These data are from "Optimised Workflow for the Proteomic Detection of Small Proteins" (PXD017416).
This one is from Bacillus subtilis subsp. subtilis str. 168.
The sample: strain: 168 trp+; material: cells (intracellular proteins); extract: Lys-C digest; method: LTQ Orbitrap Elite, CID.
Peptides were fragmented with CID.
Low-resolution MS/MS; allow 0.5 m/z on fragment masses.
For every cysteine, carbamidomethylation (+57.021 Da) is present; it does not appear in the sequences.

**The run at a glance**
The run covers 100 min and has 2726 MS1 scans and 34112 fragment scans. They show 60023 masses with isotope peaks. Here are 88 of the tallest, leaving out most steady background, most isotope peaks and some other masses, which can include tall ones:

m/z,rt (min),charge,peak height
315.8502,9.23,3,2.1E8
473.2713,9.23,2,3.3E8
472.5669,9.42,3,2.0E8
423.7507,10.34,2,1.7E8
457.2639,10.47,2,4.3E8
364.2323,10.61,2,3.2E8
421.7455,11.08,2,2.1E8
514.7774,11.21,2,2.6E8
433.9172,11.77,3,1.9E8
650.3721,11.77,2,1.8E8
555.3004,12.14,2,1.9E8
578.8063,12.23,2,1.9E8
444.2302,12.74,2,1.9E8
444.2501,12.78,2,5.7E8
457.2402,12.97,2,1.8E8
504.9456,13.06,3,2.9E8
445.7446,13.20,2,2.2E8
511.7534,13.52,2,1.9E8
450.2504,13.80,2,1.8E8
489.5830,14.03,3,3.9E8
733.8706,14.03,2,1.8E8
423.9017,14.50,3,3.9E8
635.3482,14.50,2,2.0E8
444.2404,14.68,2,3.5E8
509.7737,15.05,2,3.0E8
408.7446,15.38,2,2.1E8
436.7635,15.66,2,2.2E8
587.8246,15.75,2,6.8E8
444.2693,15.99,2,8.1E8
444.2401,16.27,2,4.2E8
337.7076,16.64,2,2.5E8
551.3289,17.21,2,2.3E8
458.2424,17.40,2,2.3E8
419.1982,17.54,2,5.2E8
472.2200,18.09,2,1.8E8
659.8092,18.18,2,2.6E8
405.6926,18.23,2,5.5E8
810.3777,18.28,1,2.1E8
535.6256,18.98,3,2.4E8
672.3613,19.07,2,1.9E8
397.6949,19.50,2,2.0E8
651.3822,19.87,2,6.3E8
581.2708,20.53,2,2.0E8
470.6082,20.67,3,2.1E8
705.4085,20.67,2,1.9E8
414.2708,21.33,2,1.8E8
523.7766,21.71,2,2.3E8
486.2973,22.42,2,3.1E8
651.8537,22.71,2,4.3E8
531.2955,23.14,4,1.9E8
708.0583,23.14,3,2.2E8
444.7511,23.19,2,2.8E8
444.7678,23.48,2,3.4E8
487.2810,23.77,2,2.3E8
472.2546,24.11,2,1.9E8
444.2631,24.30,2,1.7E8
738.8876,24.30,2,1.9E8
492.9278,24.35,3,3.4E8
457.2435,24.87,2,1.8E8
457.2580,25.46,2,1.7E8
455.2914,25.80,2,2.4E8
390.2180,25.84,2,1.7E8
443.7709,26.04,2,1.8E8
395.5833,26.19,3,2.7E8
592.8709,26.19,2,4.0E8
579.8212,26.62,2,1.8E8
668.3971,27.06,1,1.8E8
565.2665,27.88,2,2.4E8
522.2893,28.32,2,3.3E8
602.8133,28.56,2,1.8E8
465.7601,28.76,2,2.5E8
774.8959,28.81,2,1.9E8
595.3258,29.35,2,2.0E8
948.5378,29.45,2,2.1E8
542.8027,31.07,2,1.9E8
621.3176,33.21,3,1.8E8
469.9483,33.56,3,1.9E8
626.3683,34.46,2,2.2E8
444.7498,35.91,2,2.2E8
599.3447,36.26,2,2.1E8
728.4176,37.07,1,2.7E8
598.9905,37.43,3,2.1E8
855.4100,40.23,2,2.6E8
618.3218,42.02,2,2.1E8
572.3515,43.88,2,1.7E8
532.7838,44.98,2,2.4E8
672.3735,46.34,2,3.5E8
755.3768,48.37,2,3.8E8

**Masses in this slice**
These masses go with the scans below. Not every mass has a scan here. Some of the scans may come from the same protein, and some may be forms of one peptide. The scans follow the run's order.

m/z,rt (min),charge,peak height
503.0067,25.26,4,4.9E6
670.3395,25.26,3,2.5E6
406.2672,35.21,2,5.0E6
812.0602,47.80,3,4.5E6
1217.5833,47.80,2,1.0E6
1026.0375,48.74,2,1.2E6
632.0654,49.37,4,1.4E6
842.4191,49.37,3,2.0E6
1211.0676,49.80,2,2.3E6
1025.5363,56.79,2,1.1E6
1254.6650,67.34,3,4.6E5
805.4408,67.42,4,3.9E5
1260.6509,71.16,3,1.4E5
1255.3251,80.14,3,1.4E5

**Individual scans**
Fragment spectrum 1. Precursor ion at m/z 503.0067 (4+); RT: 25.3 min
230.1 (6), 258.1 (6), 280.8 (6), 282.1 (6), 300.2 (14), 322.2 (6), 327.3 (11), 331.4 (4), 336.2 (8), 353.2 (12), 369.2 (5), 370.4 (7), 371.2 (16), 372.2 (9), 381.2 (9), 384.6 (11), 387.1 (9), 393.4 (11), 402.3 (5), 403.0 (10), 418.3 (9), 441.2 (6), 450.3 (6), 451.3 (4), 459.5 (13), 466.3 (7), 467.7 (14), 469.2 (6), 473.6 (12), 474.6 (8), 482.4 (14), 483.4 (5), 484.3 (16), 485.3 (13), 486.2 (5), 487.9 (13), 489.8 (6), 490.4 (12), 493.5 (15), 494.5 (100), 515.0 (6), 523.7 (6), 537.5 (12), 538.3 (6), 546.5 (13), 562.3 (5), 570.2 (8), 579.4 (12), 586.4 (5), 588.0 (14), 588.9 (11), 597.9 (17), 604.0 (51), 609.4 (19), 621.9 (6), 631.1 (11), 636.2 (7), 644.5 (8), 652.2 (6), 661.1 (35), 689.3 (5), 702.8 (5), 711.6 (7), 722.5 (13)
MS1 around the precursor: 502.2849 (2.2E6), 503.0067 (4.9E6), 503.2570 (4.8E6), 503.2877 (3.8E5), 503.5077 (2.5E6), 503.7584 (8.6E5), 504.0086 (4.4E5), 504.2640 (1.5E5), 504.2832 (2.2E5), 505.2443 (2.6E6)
Suggested sequence: TVHSYTNDQQILDLPHK [99%]
Peak labels: y3 at 381.2, y4 at 494.5, y5 at 609.4, y6 at 722.5, y7 2+ at 418.3, y8 2+ at 482.4, y9 2+ at 546.5, y10 2+ at 604.0, y11 2+ at 661.1, y12 2+ at 711.6, b6 at 689.3, b10 2+ at 588.0, b11 2+ at 644.5

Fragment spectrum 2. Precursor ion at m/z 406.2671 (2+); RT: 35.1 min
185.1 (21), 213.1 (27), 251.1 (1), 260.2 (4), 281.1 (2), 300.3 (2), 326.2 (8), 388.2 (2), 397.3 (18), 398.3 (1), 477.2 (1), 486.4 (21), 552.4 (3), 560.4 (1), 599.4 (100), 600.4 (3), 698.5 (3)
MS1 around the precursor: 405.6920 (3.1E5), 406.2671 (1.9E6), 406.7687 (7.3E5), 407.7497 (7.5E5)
Suggested sequence: LVLPELK [98%]
Peak labels: y2 at 260.2, y4 at 486.4, y5 at 599.4, y5 2+ at 300.3, y6 at 698.5, b2 at 213.1, b3 at 326.2, b5 at 552.4, a2 at 185.1, precursor-H2O 2+ at 397.3, y5 isotope at 600.4

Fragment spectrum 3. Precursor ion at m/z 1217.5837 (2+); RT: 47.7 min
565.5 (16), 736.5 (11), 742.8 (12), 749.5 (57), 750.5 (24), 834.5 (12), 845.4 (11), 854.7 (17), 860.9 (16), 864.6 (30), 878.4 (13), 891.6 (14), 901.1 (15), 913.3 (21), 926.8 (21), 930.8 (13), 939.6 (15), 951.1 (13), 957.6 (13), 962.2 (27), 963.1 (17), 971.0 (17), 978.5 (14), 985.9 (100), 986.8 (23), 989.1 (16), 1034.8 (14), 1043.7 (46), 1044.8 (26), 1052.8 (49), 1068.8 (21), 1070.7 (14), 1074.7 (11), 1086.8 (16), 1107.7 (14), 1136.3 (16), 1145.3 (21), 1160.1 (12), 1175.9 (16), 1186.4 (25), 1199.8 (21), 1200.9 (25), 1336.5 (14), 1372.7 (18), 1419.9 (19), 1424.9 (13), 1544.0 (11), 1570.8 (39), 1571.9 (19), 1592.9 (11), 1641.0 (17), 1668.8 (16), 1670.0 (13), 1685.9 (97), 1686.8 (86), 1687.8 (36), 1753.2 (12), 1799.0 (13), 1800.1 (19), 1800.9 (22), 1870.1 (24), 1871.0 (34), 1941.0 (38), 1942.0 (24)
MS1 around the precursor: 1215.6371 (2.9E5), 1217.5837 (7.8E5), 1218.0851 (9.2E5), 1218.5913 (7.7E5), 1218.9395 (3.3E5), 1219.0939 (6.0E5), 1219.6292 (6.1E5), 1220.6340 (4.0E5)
Suggested sequence: WYDNESGYSNRVVDLAAYIAK [99%]
Peak labels: y5 at 565.5, y7 at 749.5, y8 at 864.6, y13 at 1419.9, y18 2+ at 985.9, b11 at 1372.7, b12 2+ at 736.5, b13 at 1570.8, b14 at 1685.9, b15 at 1799.0, b17 at 1941.0, b17 2+ at 971.0, b18 2+ at 1052.8, b14-NH3 at 1668.8, y7 isotope at 750.5, b13 isotope at 1571.9, b14-NH3 isotope at 1670.0, b14 isotope at 1686.8, b17 isotope at 1942.0

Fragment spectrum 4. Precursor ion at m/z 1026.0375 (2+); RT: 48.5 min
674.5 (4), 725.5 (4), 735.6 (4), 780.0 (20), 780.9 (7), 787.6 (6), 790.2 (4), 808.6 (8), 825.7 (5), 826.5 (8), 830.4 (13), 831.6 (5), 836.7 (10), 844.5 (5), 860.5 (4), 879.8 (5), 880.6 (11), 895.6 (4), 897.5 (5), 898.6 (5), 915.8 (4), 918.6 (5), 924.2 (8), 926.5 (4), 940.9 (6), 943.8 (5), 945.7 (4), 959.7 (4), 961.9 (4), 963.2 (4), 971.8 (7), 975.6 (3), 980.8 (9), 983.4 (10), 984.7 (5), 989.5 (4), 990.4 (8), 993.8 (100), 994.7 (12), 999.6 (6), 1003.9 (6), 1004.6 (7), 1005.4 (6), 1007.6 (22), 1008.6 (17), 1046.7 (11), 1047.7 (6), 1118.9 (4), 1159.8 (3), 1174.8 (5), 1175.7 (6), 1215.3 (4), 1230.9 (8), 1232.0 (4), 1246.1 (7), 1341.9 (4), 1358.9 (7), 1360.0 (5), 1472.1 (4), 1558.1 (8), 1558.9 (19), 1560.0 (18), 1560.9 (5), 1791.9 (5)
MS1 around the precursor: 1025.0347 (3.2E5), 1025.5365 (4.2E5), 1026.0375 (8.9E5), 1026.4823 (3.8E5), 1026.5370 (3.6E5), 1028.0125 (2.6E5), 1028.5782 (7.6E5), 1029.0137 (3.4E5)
Suggested sequence: AQMTM[+15.9949]IQAITDALRTELK selected as M+1 [85%]; alternatively AQM[+15.9949]TMIQAITDALRTELK selected as M+1 [10%]
The peaks do not settle the modification site.
Peak labels (top candidate): y7 at 830.4, y8 at 945.7, y9 at 1046.7, y10 at 1159.8, y11 at 1230.9, y12 at 1358.9, y17 2+ at 990.4, b9 at 1004.6, b14 at 1560.9, y12-NH3 at 1341.9, b6-H2O at 674.5, y7 isotope at 831.6, y9 isotope at 1047.7, y11 isotope at 1232.0, y12 isotope at 1360.0

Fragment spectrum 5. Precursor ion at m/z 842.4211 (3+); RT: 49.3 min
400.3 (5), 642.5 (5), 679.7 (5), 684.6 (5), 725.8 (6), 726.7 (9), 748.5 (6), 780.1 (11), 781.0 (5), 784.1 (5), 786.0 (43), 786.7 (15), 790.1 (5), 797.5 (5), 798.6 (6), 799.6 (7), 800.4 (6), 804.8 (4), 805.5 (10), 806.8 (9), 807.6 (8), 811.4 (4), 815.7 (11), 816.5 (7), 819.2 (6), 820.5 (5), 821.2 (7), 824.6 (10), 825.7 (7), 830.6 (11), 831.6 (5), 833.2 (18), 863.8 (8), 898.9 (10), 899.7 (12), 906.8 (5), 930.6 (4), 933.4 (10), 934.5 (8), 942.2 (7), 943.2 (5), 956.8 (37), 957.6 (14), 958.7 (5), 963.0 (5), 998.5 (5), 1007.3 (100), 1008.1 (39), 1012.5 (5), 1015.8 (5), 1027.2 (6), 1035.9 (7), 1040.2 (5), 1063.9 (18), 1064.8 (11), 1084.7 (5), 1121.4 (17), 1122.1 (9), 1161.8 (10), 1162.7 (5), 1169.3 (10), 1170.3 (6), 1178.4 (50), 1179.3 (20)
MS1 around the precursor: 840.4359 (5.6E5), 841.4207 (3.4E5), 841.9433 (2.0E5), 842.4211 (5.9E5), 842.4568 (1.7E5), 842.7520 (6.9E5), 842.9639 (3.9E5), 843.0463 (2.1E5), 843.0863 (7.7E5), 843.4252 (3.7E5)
Suggested sequence: AVNDLTDANMLAHLLQYDSVHGK [99%]
Peak labels: y6 at 642.5, y7 at 805.5, y8 at 933.4, y16 2+ at 898.9, y17 2+ at 956.8, y18 2+ at 1007.3, y19 2+ at 1063.9, y20 2+ at 1121.4, y21 2+ at 1178.4, y21 3+ at 786.0, b4 at 400.3, b21 2+ at 1161.8, y21-H2O 2+ at 1169.3

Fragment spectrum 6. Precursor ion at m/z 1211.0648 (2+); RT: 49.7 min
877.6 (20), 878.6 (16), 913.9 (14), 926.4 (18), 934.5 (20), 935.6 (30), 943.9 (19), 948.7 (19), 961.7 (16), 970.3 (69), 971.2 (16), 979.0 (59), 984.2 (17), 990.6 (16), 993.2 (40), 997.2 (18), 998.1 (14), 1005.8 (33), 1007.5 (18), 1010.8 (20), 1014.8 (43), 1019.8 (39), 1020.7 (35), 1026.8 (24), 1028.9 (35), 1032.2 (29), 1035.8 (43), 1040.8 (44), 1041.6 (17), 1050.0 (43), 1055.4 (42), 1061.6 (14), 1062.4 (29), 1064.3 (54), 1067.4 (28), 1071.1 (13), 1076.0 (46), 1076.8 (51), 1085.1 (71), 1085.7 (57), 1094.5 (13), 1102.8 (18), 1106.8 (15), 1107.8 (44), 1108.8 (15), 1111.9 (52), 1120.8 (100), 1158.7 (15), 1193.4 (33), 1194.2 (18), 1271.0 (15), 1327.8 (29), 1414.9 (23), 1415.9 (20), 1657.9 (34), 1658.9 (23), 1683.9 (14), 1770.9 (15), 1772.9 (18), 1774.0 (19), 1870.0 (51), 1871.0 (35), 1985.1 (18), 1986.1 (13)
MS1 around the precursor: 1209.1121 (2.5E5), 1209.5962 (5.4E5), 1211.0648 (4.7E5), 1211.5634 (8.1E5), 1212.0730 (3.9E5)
Suggested sequence: VISWYDNESGYSNRVVDLAAY [99%]
Peak labels: y10 at 1107.8, y11 at 1271.0, y12 at 1327.8, y13 at 1414.9, y15 at 1657.9, y16 at 1772.9, y18 2+ at 1061.6, b8 at 1007.5, b9 at 1094.5, b15 at 1770.9, b16 at 1870.0, b16 2+ at 935.6, b17 at 1985.1, b17 2+ at 993.2, b20 2+ at 1120.8, b8-NH3 at 990.6, y10 isotope at 1108.8, y13 isotope at 1415.9, y15 isotope at 1658.9, y16 isotope at 1774.0, b16 isotope at 1871.0, b17 isotope at 1986.1

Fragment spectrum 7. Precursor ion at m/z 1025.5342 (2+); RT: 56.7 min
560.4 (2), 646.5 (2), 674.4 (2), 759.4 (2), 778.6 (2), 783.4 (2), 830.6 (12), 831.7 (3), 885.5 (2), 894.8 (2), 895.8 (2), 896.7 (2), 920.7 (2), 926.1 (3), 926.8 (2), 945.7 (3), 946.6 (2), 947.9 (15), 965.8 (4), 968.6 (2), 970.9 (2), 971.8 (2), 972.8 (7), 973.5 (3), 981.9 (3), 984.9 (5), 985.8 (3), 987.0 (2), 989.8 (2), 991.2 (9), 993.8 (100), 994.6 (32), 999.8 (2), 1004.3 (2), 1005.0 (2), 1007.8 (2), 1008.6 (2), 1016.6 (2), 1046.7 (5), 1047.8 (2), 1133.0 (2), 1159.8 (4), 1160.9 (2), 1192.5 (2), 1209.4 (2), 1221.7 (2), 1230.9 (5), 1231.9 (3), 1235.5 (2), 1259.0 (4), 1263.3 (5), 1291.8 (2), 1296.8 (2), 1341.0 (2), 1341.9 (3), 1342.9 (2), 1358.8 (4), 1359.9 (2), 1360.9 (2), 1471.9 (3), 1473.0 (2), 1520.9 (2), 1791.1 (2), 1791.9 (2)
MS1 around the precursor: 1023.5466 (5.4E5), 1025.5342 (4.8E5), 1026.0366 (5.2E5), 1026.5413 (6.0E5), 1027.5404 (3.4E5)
Suggested sequence: AQM[+15.9949]TMIQAITDALRTELK [60%]; alternatively AQMTM[+15.9949]IQAITDALRTELK [35%]
The peaks do not settle the modification site.
Peak labels (top candidate): y5 at 646.5, y7 at 830.6, y8 at 945.7, y9 at 1046.7, y10 at 1159.8, y11 at 1230.9, y12 at 1358.8, y13 at 1471.9, y16 2+ at 926.1, b12 at 1291.8, b16 at 1791.1, y12-H2O at 1341.0, y12-NH3 at 1341.9, y7 isotope at 831.7, y8 isotope at 946.6, y9 isotope at 1047.8, y10 isotope at 1160.9, y11 isotope at 1231.9, y12-NH3 isotope at 1342.9, y12 isotope at 1359.9, y13 isotope at 1473.0, b16 isotope at 1791.9

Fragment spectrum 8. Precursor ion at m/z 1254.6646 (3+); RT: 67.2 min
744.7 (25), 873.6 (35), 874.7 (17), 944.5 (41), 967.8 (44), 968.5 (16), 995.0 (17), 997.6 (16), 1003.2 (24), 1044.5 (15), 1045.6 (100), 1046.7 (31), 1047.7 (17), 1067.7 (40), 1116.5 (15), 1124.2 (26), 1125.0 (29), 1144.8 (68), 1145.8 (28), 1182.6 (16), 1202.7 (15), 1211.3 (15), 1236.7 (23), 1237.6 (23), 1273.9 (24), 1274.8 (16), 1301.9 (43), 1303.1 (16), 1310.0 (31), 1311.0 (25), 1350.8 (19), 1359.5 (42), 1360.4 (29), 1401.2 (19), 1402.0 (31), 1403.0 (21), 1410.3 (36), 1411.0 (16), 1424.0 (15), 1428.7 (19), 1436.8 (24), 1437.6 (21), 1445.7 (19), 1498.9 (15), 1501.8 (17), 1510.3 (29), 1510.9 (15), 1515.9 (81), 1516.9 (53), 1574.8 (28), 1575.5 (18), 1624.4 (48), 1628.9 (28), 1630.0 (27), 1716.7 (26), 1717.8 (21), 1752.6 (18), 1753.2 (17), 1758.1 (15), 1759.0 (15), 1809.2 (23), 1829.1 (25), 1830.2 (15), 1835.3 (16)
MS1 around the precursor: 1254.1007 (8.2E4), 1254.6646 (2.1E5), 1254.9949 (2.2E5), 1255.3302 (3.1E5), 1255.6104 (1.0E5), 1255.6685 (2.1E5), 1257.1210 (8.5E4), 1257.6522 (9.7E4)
Suggested sequence: LNGGAMRVPTPNVSLVDLVAELNQEVTAEEVNAALK [90%]
Peak labels: y7 at 744.7, y8 at 873.6, y9 at 944.5, y10 at 1045.6, y11 at 1144.8, y12 at 1273.9, y13 at 1402.0, y14 at 1515.9, y15 at 1628.9, y16 at 1758.1, y17 at 1829.1, b10 at 997.6, b19 2+ at 967.8, b20 2+ at 1003.2, b21 2+ at 1067.7, b22 2+ at 1124.2, b25 2+ at 1310.0, b26 2+ at 1359.5, b33 2+ at 1716.7, y8 isotope at 874.7, y10 isotope at 1046.7, y11 isotope at 1145.8, y12 isotope at 1274.8, y13 isotope at 1403.0, y14 isotope at 1516.9, y15 isotope at 1630.0, y16 isotope at 1759.0, y17 isotope at 1830.2

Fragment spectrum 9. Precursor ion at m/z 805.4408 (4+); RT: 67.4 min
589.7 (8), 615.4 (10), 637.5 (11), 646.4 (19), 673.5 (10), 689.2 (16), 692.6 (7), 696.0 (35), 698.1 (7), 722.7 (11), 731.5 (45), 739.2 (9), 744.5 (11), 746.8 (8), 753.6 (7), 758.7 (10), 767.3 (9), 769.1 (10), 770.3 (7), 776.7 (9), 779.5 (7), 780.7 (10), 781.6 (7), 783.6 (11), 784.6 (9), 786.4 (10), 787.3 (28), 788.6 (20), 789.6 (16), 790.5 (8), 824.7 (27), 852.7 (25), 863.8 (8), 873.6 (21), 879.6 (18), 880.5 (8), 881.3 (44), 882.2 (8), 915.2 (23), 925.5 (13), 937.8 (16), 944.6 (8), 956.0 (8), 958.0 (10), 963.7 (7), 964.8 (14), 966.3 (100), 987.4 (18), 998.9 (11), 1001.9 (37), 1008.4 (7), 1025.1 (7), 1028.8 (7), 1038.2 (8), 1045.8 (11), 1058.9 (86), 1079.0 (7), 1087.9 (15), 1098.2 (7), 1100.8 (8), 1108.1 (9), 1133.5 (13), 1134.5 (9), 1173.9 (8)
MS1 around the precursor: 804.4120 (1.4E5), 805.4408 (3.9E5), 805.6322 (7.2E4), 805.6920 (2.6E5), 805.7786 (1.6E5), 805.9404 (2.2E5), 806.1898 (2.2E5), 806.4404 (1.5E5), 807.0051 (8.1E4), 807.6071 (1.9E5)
Relative to scan 8, this peptide measures about 543.24 Da lighter. Shared peaks include that scan's y7, y8 and y9. Shifted by that mass, divided by the ion's charge: scan 8's b19 2+ to 696.0 (b13 2+ here), b20 2+ to 731.5 (b14 2+ here), b22 2+ to 852.7 (b16 2+ here), b25 2+ to 1038.2 (b19 2+ here), b26 2+ to 1087.9 (b20 2+ here).
Suggested sequence: RVPTPNVSLVDLVAELNQEVTAEEVNAALK [90%]
Peak labels: y6 at 615.4, y7 at 744.5, y8 at 873.6, y9 at 944.6, y16 2+ at 879.6, y17 2+ at 915.2, b12 2+ at 646.4, b13 2+ at 696.0, b14 2+ at 731.5, b16 2+ at 852.7, b19 2+ at 1038.2, b20 2+ at 1087.9, b22 2+ at 1173.9

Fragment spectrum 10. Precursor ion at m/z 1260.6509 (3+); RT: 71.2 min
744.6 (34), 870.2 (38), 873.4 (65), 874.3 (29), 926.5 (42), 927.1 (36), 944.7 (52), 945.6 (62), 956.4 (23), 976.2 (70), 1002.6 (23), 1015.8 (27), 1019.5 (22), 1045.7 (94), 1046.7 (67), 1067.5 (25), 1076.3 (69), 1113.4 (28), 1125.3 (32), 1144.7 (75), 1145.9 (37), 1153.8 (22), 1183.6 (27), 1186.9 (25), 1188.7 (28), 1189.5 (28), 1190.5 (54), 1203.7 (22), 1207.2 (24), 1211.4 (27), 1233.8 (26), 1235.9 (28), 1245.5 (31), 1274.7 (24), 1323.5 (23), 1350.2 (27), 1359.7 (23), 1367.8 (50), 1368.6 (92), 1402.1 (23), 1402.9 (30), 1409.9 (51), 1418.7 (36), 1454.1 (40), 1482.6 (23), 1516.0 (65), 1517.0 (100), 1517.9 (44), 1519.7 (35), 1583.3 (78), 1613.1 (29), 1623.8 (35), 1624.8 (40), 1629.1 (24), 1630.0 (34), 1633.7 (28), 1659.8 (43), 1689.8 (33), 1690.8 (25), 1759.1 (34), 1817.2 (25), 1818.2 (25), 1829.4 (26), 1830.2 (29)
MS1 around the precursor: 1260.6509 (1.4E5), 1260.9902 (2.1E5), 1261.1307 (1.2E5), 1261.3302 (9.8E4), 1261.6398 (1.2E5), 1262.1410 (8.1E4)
Suggested sequence: LN[+0.9840]GGAM[+15.9949]RVPTPNVSLVDLVAELNQ[+0.9840]EVTAEEVNAALK [35%]; alternatively LN[+0.9840]GGAM[+15.9949]RVPTPNVSLVDLVAELNQEVTAEEVN[+0.9840]AALK [15%]; alternatively LN[+0.9840]GGAM[+15.9949]RVPTPNVSLVDLVAELN[+0.9840]QEVTAEEVNAALK [15%]; alternatively something else [35%]
The peaks do not settle the modification site.
Peak labels (top candidate): y7 at 744.6, y8 at 873.4, y9 at 944.7, y10 at 1045.7, y11 at 1144.7, y13 at 1402.9, y14 at 1517.0, y15 at 1630.0, y16 at 1759.1, b16 at 1623.8, b17 2+ at 870.2, b18 2+ at 926.5, b19 2+ at 976.2, b21 2+ at 1076.3, b26 2+ at 1368.6, b27 2+ at 1418.7, b30 2+ at 1583.3, b32 2+ at 1689.8, b20-H2O 2+ at 1002.6, y8 isotope at 874.3, y10 isotope at 1046.7, y11 isotope at 1145.9, y14 isotope at 1517.9, b16 isotope at 1624.8

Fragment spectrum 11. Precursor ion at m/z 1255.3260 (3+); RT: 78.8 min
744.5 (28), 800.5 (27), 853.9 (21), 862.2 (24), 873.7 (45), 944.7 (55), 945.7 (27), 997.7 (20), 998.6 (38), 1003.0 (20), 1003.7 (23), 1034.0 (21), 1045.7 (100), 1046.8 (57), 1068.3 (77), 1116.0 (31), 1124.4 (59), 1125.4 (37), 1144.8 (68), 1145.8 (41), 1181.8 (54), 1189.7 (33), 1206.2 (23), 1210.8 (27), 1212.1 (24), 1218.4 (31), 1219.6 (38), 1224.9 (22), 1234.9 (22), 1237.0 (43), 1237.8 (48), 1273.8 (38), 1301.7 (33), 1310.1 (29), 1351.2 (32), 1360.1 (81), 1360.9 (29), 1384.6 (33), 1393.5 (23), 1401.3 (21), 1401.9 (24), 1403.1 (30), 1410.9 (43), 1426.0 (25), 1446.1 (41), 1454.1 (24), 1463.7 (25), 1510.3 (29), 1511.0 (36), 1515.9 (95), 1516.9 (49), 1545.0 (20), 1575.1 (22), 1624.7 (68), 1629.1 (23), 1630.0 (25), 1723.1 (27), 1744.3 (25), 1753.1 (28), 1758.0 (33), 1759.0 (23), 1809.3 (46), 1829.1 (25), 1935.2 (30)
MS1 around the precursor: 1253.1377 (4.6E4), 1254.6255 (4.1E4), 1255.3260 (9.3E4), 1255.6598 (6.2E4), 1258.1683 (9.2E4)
Suggested sequence: LN[+0.9840]GGAMRVPTPNVSLVDLVAELNQEVTAEEVNAALK selected as M+1 [80%]; alternatively something else [20%]
Peak labels: y7 at 744.5, y8 at 873.7, y9 at 944.7, y10 at 1045.7, y11 at 1144.8, y12 at 1273.8, y13 at 1401.9, y14 at 1515.9, y15 at 1629.1, y16 at 1758.0, y17 at 1829.1, b8 at 800.5, b10 at 998.6, b17 at 1723.1, b17 2+ at 862.2, b19 at 1935.2, b20 2+ at 1003.7, b21 2+ at 1068.3, b23 2+ at 1181.8, b26 2+ at 1360.1, b28 2+ at 1446.1, b29 2+ at 1510.3, b30 2+ at 1575.1, b31 2+ at 1624.7, b35 2+ at 1809.3, b27-H2O 2+ at 1401.3, y9 isotope at 945.7, y10 isotope at 1046.8, y11 isotope at 1145.8, y14 isotope at 1516.9, y15 isotope at 1630.0, y16 isotope at 1759.0

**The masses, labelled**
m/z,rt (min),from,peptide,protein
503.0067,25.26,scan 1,TVHSYTNDQQILDLPHK,gapA
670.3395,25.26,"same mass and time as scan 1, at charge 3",TVHSYTNDQQILDLPHK,gapA
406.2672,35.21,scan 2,LVLPELK,gapA
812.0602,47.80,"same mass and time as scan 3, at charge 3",WYDNESGYSNRVVDLAAYIAK,gapA
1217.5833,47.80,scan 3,WYDNESGYSNRVVDLAAYIAK,gapA
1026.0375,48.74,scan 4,AQMTM[+15.9949]IQAITDALRTELK selected as M+1 (site uncertain),pdhB
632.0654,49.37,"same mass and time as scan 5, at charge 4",AVNDLTDANMLAHLLQYDSVHGK,gapA
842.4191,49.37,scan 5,AVNDLTDANMLAHLLQYDSVHGK,gapA
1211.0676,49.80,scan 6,VISWYDNESGYSNRVVDLAAY,gapA
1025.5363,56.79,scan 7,AQM[+15.9949]TMIQAITDALRTELK (site uncertain),pdhB
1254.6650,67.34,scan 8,LNGGAMRVPTPNVSLVDLVAELNQEVTAEEVNAALK,gapA
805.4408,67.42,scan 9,RVPTPNVSLVDLVAELNQEVTAEEVNAALK,gapA
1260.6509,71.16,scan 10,LN[+0.9840]GGAM[+15.9949]RVPTPNVSLVDLVAELNQ[+0.9840]EVTAEEVNAALK (only a guess),"gapA, if the peptide is right"
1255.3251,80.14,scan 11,LN[+0.9840]GGAMRVPTPNVSLVDLVAELNQEVTAEEVNAALK selected as M+1 (uncertain),"gapA, if the peptide is right"

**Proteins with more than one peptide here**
- Scans 1, 2, 3, 5, 6, 8 and 9: 7 peptides of Glyceraldehyde-3-phosphate dehydrogenase 1 (gapA, P09124). These scans cover residues 31-53, 177-193, 218-224, 227-262 and 309-332 of its 335 residues. Scans 10 and 11 may belong here too.